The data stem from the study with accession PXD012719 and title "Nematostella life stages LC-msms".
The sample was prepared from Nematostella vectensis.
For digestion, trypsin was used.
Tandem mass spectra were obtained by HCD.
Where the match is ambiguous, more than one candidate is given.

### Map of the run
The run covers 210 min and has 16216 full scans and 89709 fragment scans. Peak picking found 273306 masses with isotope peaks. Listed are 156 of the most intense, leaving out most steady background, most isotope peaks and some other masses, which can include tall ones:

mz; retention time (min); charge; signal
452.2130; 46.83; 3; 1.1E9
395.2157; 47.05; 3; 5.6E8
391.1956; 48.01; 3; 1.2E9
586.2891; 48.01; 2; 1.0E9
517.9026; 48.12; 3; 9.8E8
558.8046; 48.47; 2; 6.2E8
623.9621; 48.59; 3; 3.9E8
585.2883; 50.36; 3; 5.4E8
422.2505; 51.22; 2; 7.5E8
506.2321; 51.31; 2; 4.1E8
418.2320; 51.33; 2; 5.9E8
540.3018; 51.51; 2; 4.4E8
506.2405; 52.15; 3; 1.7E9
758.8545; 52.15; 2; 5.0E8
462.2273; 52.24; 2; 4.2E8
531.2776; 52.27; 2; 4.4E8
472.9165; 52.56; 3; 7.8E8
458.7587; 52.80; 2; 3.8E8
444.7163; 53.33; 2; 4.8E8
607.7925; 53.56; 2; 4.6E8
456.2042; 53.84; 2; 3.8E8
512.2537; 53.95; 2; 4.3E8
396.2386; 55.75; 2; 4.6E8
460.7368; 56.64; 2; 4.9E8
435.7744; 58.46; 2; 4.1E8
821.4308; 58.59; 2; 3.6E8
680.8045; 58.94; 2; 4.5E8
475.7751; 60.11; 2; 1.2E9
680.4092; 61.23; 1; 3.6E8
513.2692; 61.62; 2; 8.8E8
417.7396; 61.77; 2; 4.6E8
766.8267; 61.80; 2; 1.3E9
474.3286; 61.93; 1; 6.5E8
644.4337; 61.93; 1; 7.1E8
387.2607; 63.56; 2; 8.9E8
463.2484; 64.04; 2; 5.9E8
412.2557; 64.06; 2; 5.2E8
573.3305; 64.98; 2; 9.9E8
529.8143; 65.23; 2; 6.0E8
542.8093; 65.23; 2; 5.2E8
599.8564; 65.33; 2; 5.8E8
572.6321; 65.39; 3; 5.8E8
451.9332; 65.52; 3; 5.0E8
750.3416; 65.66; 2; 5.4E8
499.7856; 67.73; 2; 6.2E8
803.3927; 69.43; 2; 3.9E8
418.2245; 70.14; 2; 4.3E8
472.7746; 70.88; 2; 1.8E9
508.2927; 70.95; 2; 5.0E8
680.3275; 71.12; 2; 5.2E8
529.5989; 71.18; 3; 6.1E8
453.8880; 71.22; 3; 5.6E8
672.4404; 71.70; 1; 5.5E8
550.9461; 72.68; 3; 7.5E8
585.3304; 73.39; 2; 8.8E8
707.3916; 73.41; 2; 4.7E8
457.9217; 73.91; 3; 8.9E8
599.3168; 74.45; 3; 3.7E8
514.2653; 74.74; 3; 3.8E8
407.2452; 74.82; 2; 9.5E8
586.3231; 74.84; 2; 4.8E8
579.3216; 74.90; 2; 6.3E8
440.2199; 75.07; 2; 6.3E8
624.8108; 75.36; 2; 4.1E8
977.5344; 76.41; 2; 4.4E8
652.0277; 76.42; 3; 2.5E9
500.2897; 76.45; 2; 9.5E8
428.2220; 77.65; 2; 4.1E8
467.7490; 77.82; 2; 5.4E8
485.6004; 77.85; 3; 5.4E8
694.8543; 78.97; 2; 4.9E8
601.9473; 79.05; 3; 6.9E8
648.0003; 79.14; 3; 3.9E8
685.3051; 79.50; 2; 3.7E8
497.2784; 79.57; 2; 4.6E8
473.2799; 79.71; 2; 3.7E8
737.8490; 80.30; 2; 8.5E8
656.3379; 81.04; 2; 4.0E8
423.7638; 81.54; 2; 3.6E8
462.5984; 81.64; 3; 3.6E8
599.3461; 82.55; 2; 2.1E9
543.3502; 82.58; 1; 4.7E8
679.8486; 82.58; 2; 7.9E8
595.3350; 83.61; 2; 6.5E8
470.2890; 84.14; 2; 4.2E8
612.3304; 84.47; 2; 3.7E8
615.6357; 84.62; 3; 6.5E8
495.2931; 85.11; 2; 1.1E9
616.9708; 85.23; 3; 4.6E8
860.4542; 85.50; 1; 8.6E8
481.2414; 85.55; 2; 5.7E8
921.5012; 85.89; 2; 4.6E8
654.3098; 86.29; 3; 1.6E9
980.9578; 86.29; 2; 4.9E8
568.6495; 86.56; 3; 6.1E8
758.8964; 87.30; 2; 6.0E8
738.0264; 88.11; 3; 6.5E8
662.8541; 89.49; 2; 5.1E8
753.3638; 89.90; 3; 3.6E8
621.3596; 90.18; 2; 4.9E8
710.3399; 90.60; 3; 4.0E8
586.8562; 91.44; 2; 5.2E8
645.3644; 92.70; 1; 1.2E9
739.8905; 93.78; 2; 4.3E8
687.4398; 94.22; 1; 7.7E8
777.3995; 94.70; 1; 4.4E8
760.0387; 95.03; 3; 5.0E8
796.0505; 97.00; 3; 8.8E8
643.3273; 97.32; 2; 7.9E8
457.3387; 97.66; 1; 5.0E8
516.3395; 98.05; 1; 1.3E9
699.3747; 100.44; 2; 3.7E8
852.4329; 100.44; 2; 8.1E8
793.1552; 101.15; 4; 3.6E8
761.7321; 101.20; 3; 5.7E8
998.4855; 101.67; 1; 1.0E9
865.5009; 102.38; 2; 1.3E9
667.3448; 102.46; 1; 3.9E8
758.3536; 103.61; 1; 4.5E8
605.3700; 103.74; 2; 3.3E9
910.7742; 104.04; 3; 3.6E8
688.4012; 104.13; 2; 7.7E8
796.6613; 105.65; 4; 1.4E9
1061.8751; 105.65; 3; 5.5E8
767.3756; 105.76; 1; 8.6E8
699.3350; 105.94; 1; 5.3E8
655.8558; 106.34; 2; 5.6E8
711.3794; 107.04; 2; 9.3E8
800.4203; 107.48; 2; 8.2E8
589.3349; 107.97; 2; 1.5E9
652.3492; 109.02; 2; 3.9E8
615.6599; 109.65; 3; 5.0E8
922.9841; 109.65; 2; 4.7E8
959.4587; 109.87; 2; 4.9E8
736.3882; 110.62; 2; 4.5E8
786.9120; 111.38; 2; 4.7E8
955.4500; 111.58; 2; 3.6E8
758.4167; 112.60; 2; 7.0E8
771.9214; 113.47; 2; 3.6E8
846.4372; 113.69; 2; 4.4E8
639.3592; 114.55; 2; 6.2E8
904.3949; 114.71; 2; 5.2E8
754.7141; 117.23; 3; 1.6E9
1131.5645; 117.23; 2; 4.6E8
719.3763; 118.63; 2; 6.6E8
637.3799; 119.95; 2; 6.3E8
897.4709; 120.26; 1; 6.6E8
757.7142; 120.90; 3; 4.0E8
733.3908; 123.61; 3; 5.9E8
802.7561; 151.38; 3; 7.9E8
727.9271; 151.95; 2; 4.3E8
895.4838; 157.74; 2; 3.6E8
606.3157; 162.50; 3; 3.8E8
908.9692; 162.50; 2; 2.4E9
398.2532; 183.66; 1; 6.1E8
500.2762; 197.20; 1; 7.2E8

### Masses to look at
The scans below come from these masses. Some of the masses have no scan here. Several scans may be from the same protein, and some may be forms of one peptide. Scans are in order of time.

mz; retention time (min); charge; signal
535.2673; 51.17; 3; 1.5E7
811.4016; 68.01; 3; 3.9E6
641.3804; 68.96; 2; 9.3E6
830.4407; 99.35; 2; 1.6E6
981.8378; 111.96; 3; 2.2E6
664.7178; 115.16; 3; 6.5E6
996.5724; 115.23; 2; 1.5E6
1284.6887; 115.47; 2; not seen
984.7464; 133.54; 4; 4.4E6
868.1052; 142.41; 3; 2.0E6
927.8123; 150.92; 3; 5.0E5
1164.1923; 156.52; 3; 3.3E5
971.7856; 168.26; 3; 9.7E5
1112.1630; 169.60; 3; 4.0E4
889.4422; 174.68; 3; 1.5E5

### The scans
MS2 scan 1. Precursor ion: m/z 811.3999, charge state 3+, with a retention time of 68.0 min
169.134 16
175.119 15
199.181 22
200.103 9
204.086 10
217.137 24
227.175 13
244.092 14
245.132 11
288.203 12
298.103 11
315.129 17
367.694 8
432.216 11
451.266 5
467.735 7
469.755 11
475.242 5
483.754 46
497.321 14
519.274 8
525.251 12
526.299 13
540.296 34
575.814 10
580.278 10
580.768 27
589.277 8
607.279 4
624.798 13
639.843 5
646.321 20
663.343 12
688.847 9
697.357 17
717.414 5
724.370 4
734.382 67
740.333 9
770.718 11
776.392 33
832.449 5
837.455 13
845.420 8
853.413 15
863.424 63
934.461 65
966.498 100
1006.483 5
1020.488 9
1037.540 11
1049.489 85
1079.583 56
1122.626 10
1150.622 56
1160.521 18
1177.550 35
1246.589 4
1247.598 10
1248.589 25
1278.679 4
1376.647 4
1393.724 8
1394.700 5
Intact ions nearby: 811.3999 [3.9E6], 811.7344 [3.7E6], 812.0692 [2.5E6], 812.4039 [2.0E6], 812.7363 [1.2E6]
Proposed sequence: unassigned

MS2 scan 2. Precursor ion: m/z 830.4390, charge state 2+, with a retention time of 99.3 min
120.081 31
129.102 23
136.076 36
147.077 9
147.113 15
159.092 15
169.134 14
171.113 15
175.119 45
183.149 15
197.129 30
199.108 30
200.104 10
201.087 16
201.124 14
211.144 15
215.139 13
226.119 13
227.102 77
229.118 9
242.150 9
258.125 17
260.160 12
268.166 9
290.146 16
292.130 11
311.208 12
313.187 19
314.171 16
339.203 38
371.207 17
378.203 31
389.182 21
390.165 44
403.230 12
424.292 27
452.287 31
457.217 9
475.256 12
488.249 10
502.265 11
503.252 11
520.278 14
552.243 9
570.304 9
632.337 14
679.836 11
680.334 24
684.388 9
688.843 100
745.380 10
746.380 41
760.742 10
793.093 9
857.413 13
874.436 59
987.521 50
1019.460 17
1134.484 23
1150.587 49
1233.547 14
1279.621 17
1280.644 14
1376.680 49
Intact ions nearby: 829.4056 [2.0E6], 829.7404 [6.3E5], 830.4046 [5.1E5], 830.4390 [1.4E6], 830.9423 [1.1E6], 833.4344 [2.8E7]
Proposed sequence: LGLPEYLQNTQLDR
Probability: 99%
Protein: Dicer 1 (U3MHS9)
Marked peaks:
- 136.076: Y immonium
- 171.113: b2
- 175.119: y1
- 268.166: internal GLP
- 290.146: y2
- 390.165: internal PEY
- 403.230: y3
- 503.252: internal LPEY
- 632.337: y5
- 679.836: y11-H2O^2
- 680.334: y11-NH3^2
- 688.843: y11^2
- 745.380: y12^2
- 746.380: y6
- 857.413: y7-NH3
- 874.436: y7
- 987.521: y8
- 1150.587: y9
- 1279.621: y10
- 1376.680: y11

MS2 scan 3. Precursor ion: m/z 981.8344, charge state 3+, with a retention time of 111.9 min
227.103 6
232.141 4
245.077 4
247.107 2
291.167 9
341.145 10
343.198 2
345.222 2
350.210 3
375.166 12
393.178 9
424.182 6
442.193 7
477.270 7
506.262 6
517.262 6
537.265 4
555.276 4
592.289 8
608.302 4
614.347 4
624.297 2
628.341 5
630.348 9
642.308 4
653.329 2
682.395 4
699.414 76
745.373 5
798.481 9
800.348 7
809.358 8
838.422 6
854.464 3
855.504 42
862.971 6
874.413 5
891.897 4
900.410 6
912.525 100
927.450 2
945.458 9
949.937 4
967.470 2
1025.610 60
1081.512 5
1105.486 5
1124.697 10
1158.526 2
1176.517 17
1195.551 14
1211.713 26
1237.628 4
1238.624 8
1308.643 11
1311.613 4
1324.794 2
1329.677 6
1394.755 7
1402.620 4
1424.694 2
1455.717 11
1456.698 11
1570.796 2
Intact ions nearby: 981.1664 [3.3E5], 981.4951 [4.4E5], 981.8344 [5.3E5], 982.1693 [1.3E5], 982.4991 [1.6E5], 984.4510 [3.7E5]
Proposed sequence: SKSDVIDEAC[Carbamidomethyl]APENTLSVIGGVPASVIGR picked at isotope +2
Probability: 90%
Close rivals: SKSDVIDEAC[Carbamidomethyl]APEN[Deamidated]TLSVIGGVPASVIGR picked at isotope +1 (5%)
The 1 Da shift has two readings: isotope or deamidation.
Protein: Dicer 1 (U3MHS9)
Marked peaks (best match):
- 227.103: internal PE
- 232.141: y2
- 245.077: internal DE
- 341.145: internal PEN
- 345.222: y3
- 350.210: y7^2
- 442.193: internal PENT
- 517.262: b5
- 555.276: internal PENTL
- 630.348: b6
- 642.308: internal PENTLS
- 682.395: y7-NH3
- 699.414: y7
- 745.373: b7
- 798.481: y8
- 800.348: b15-H2O^2
- 809.358: b15^2
- 855.504: y9
- 874.413: b8
- 900.410: b17-H2O^2
- 912.525: y10
- 927.450: b9-H2O
- 945.458: b9
- 949.937: b18-H2O^2
- 1025.610: y11
- 1105.486: b10
- 1158.526: b11-H2O
- 1176.517: b11
- 1211.713: y13
- 1324.794: y14
- 1402.620: b13

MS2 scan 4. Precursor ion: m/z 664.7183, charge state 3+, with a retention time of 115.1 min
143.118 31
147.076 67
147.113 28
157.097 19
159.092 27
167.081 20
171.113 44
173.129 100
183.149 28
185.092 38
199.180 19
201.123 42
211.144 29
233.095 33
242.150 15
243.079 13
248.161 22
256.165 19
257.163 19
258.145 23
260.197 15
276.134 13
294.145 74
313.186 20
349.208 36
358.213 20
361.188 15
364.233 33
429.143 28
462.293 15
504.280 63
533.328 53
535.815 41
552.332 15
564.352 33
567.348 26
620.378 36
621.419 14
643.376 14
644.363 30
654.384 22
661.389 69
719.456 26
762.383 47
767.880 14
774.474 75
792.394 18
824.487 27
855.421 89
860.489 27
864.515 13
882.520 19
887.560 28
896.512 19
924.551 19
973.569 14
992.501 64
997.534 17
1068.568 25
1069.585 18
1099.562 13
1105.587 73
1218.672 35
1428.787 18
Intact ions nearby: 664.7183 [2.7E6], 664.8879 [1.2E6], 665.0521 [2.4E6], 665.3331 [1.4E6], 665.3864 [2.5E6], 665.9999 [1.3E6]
Proposed sequence: TVLLHPDSELLLQALTTK
Probability: 99%
Protein: Dicer 1 (U3MHS9)
Marked peaks:
- 147.113: y1
- 173.129: a2
- 201.123: b2
- 248.161: y2
- 313.186: internal LQA
- 349.208: y3
- 364.233: internal LLH
- 462.293: y4
- 533.328: y5
- 564.352: b5
- 643.376: y6-H2O
- 644.363: y6-NH3
- 661.389: y6
- 774.474: y7
- 887.560: y8
- 896.512: y16^2
- 992.501: b9
- 1105.587: b10
- 1218.672: b11
- 1428.787: y13

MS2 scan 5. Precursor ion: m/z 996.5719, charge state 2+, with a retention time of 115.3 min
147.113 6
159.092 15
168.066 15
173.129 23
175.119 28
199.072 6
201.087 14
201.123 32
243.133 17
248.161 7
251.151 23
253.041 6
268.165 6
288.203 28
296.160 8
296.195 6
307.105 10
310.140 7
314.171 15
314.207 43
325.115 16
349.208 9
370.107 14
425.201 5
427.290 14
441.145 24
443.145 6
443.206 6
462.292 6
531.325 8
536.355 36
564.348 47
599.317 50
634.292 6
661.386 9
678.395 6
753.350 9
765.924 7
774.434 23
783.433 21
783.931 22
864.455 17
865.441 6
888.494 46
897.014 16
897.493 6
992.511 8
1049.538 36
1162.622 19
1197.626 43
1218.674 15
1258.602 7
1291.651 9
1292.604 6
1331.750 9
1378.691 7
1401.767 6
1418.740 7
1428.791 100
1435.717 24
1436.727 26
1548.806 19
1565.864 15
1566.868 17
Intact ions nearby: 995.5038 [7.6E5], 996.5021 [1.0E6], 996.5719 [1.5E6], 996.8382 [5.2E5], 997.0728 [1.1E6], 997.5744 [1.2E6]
Same neutral mass as scan 4, in a different charge state and at about the same time. Recurring here: scan 4's b9, b11, y1, y2, y3, y4, y6 and y13.
Proposed sequence: TVLLHPDSELLLQALTTK
Probability: 99%
Protein: Dicer 1 (U3MHS9)
Marked peaks:
- 147.113: y1
- 173.129: a2
- 201.123: b2
- 248.161: y2
- 296.195: b3-H2O
- 314.207: b3
- 349.208: y3
- 427.290: b4
- 462.292: y4
- 536.355: a5
- 564.348: b5
- 661.386: y6
- 765.924: b14^2
- 774.434: y14-H2O^2
- 783.433: y14^2
- 783.931: y14^2 iso1
- 992.511: b9
- 1218.674: b11
- 1331.750: b12
- 1428.791: y13
- 1548.806: y14-NH3
- 1565.864: y14
- 1566.868: y14 iso1

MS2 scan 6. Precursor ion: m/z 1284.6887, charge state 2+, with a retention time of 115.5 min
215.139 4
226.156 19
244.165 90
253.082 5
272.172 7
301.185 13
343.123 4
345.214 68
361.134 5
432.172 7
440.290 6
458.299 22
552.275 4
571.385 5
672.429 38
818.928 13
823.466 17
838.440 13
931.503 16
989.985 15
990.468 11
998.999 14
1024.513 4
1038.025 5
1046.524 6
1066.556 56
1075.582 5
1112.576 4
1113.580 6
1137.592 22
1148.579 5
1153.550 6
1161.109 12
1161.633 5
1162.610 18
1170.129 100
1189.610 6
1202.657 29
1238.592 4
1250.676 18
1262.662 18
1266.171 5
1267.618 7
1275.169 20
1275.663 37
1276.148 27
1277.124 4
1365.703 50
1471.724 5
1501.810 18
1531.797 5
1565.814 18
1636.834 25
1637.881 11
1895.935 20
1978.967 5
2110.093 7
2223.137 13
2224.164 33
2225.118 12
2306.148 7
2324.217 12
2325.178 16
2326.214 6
Proposed sequence: IDLPIRDQDALDSLASGDTIITPK picked at isotope +1
Probability: 99%
Protein: Dicer 1 (U3MHS9)
Marked peaks:
- 215.139: internal TI
- 226.156: y2-H2O
- 244.165: y2
- 345.214: y3
- 361.134: internal SGDT
- 440.290: y4-H2O
- 458.299: y4
- 571.385: y5
- 672.429: y6
- 818.928: b15^2
- 823.466: b7
- 931.503: y9
- 989.985: b19-H2O^2
- 990.468: b19-NH3^2
- 998.999: b19^2
- 1046.524: b20-H2O^2
- 1066.556: b9
- 1113.580: y21^2
- 1137.592: b10
- 1161.109: y22-H2O^2
- 1161.633: y22-NH3^2
- 1162.610: b22^2
- 1170.129: y22^2
- 1202.657: y12
- 1250.676: b11
- 1275.169: p-H2O^2
- 1275.663: p-NH3^2
- 1365.703: b12
- 1501.810: y15
- 1565.814: b14
- 1636.834: b15
- 1895.935: b18
- 1978.967: b19-H2O
- 2110.093: b20
- 2223.137: b21
- 2324.217: b22

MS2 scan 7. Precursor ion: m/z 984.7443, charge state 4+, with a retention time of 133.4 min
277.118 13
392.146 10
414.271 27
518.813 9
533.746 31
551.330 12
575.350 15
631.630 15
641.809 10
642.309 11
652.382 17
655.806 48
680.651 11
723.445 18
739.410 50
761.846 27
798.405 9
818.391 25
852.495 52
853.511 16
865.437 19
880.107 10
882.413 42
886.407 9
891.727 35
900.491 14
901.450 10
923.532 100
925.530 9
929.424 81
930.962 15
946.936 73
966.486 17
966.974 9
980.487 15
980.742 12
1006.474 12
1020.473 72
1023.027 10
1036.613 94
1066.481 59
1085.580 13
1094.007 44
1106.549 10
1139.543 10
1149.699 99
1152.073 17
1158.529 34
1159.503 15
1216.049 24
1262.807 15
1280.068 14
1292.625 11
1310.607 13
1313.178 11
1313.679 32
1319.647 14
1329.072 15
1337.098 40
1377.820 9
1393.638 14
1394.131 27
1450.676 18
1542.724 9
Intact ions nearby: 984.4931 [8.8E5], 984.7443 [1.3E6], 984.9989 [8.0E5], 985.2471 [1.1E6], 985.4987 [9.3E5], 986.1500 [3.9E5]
Proposed sequence: NRPSNC[Carbamidomethyl]TVHPFPDLQEFFEDQNILLALSTHGPIK picked at isotope +1
Probability: 85%
Close rivals: NRPSNC[Carbamidomethyl]TVHPFPDLQEFFEDQN[Deamidated]ILLALSTHGPIK (10%)
The 1 Da shift has two readings: isotope or deamidation.
Protein: AMP deaminase (NEMVEDRAFT_v1g188407, A7SD62)
Marked peaks (best match):
- 277.118: internal EF
- 392.146: internal FED
- 414.271: y4
- 518.813: y10^2
- 533.746: b9^2
- 551.330: y5
- 575.350: y11^2
- 631.630: b16^3
- 652.382: y6
- 655.806: b11^2
- 680.651: b17^3
- 739.410: y7
- 761.846: b13^2
- 818.391: b14^2
- 852.495: y8
- 882.413: b15^2
- 891.727: b22^3
- 923.532: y9
- 929.424: b8
- 946.936: b16^2
- 1020.473: b17^2
- 1036.613: y10
- 1066.481: b9
- 1094.007: b18^2
- 1149.699: y11
- 1158.529: b19^2
- 1216.049: b20^2
- 1280.068: b21^2
- 1310.607: b11
- 1313.178: y23^2
- 1313.679: y23^2 iso1
- 1337.098: b22^2
- 1393.638: b23^2
- 1394.131: b23^2 iso1

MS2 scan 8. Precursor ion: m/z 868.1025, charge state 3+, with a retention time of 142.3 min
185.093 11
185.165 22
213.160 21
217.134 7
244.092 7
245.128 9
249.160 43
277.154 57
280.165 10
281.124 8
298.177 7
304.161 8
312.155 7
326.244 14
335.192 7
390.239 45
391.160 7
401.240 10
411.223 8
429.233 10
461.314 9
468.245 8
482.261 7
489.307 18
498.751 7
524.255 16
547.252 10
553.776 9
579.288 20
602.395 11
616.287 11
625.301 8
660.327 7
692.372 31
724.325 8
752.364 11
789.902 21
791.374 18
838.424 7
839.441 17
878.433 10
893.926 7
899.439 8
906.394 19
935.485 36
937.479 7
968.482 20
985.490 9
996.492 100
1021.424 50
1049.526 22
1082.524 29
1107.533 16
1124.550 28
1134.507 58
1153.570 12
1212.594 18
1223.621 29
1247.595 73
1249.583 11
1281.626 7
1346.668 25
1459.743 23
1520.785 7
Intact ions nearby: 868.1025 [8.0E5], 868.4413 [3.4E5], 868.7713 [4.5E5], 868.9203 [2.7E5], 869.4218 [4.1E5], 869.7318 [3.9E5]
Proposed sequence: HVDNILFENPSIVQPFLDYWR
Probability: 90%
Protein: Nuclear protein localization protein 4 homolog (NEMVEDRAFT_v1g176363, A7T2C7)
Marked peaks:
- 280.165: internal PSI-H2O
- 298.177: internal PSI
- 391.160: internal FEN
- 498.751: y7^2
- 553.776: y8-H2O^2
- 579.288: b5
- 625.301: b11-NH3^2
- 692.372: b6
- 839.441: b7
- 899.439: y6
- 968.482: b8
- 996.492: y7
- 1082.524: b9
- 1107.533: y8-NH3
- 1124.550: y8
- 1223.621: y9
- 1249.583: b11-NH3
- 1520.785: y12

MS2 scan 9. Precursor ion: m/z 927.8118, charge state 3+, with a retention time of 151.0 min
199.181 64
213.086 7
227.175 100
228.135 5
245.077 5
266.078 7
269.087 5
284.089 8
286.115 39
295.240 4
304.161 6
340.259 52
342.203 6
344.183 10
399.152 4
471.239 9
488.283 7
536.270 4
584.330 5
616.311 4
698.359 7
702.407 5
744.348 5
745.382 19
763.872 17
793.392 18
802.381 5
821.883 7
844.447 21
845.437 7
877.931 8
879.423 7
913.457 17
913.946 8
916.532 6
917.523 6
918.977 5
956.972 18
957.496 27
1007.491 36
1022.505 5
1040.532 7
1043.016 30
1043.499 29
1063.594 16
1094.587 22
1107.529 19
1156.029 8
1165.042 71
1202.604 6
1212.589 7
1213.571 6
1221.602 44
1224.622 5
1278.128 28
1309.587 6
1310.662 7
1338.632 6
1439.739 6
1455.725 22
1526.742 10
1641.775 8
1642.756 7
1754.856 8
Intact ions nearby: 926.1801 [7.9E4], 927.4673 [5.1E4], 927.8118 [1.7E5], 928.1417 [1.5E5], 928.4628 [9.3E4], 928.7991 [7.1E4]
Proposed sequence: ILLLDEATSALDSESEHLVQEALER
Probability: 99%
Protein: ATP-binding cassette sub-family B member 10, mitochondrial (NEMVEDRAFT_v1g168501, A7SAY5)
Marked peaks:
- 199.181: a2
- 227.175: b2
- 228.135: internal VQ
- 245.077: internal DE
- 304.161: y2
- 340.259: b3
- 342.203: internal LLD
- 488.283: y4
- 745.382: y6
- 763.872: y13^2
- 844.447: y7
- 877.931: y15^2
- 913.457: y16^2
- 956.972: y17^2
- 1007.491: y18^2
- 1043.016: y19^2
- 1094.587: y9
- 1107.529: y20^2
- 1156.029: y21-H2O^2
- 1165.042: y21^2
- 1212.589: y22-H2O^2
- 1278.128: y23^2
- 1310.662: y11
- 1526.742: y13
- 1641.775: y14
- 1754.856: y15

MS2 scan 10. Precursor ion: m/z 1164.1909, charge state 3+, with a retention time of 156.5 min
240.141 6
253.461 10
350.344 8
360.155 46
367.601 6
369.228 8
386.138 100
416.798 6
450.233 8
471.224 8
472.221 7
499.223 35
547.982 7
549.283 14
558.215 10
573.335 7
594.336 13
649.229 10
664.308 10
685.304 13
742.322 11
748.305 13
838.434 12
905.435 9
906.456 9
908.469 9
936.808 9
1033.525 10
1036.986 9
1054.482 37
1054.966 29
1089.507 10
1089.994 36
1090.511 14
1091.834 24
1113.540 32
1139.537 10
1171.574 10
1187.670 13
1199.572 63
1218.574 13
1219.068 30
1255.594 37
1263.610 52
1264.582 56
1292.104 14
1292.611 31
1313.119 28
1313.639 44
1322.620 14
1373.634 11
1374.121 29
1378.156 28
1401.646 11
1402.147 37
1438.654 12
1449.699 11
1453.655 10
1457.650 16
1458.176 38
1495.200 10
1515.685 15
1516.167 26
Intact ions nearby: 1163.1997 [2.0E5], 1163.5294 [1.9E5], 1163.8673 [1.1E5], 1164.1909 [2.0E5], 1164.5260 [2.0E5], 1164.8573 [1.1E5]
Proposed sequence: ESPFDC[Carbamidomethyl]EVQGDC[Carbamidomethyl]GYAVEMIDGVIQVISC[Carbamidomethyl]RR picked at isotope +1
Probability: 90%
Protein: AMP deaminase (NEMVEDRAFT_v1g188407, A7SD62)
Marked peaks:
- 558.215: b5-H2O
- 594.336: y10^2
- 838.434: y14^2
- 1033.525: y18^2
- 1091.834: y28^3
- 1113.540: y19^2
- 1187.670: y10
- 1199.572: y21^2
- 1263.610: y22^2
- 1313.119: y23^2
- 1457.650: y25^2

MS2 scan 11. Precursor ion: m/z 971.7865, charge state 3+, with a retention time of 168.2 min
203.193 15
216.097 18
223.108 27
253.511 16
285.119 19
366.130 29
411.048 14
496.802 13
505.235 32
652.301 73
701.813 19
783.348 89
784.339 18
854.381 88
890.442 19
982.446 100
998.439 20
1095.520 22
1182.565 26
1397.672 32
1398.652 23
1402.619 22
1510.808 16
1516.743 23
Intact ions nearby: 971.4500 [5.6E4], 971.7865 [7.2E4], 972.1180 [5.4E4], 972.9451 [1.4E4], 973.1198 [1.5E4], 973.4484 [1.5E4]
Proposed sequence: SYDLFDKEFQEISQSLQAMFSNER picked at isotope +1
Probability: 90%
Protein: Dicer 1 (U3MHS9)
Marked peaks:
- 216.097: internal SQ
- 223.108: a2
- 366.130: b3
- 505.235: y4
- 652.301: y5
- 701.813: b11^2
- 783.348: y6
- 854.381: y7
- 982.446: y8
- 998.439: b8
- 1095.520: y9
- 1182.565: y10
- 1397.672: y12
- 1402.619: b11

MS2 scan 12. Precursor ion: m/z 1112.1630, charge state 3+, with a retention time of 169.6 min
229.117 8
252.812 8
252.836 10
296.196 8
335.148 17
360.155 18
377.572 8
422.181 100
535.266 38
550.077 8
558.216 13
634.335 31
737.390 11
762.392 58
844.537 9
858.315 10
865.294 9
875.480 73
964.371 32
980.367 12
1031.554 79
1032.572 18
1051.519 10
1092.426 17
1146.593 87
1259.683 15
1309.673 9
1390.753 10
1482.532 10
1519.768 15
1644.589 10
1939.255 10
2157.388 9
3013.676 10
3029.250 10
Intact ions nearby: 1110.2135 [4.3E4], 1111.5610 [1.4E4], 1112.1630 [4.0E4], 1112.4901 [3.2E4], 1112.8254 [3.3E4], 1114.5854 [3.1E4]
Proposed sequence: ESPFDC[Carbamidomethyl]EVQGDC[Carbamidomethyl]GYAVEMIDGVIQVISC[Carbamidomethyl]R picked at isotope +1
Probability: 99%
Protein: AMP deaminase (NEMVEDRAFT_v1g188407, A7SD62)
Marked peaks:
- 229.117: internal EV
- 335.148: y2
- 360.155: internal PFD
- 422.181: y3
- 535.266: y4
- 558.216: b5-H2O
- 634.335: y5
- 762.392: y6
- 865.294: b7
- 875.480: y7
- 964.371: b8
- 1031.554: y9
- 1092.426: b9
- 1146.593: y10
- 1259.683: y11
- 1519.768: y13
- 1644.589: b14

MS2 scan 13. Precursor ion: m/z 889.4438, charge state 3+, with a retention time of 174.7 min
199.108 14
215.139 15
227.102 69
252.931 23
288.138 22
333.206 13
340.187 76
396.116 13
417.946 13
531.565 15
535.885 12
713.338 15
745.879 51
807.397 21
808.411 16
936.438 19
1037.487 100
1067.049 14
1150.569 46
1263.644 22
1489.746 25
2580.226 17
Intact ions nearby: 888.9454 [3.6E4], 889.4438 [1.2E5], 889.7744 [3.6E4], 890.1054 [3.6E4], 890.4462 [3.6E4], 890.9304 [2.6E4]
Proposed sequence: LPGDQ[Deamidated]YTRLMPEIITEEVEGAFR picked at isotope +1
Probability: 70%
Close rivals: LPGDQYTRLMPEIITEEVEGAFR picked at isotope +2 (20%)
The 1 Da shift has two readings: isotope or deamidation.
Protein: Dicer 1 (U3MHS9)
Marked peaks (best match):
- 340.187: internal PEI
- 807.397: y7
- 936.438: y8
- 1037.487: y9
- 1150.569: y10
- 1263.644: y11
- 1489.746: y13

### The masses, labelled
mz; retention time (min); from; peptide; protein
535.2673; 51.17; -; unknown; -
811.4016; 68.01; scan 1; unknown; -
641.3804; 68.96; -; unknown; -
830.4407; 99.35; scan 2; LGLPEYLQNTQLDR; Dicer 1 (U3MHS9)
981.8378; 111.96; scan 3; SKSDVIDEAC[Carbamidomethyl]APENTLSVIGGVPASVIGR picked at isotope +2; Dicer 1 (U3MHS9)
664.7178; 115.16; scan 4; TVLLHPDSELLLQALTTK; Dicer 1 (U3MHS9)
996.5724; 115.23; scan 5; TVLLHPDSELLLQALTTK; Dicer 1 (U3MHS9)
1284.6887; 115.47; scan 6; IDLPIRDQDALDSLASGDTIITPK picked at isotope +1; Dicer 1 (U3MHS9)
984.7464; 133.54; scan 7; NRPSNC[Carbamidomethyl]TVHPFPDLQEFFEDQNILLALSTHGPIK picked at isotope +1; AMP deaminase (A7SD62)
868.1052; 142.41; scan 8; HVDNILFENPSIVQPFLDYWR; Nuclear protein localization protein 4 homolog (A7T2C7)
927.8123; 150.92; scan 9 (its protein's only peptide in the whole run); ILLLDEATSALDSESEHLVQEALER; ATP-binding cassette sub-family B member 10, mitochondrial (A7SAY5) (rests on one peptide)
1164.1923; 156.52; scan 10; ESPFDC[Carbamidomethyl]EVQGDC[Carbamidomethyl]GYAVEMIDGVIQVISC[Carbamidomethyl]RR picked at isotope +1; AMP deaminase (A7SD62)
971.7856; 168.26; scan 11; SYDLFDKEFQEISQSLQAMFSNER picked at isotope +1; Dicer 1 (U3MHS9)
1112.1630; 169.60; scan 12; ESPFDC[Carbamidomethyl]EVQGDC[Carbamidomethyl]GYAVEMIDGVIQVISC[Carbamidomethyl]R picked at isotope +1; AMP deaminase (A7SD62)
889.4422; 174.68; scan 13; LPGDQ[Deamidated]YTRLMPEIITEEVEGAFR picked at isotope +1 (uncertain); Dicer 1 (U3MHS9)

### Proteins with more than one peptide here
- Scans 2, 3, 4, 5, 6, 11 and 13: 6 peptides of Dicer 1 (U3MHS9). These scans cover residues 576-598, 824-847, 971-999, 1015-1056 and 1115-1128 of its 1516 residues.
- Scans 7, 10 and 12: 3 peptides of AMP deaminase (NEMVEDRAFT_v1g188407, A7SD62). These scans cover residues 48-77 and 81-114 of its 589 residues.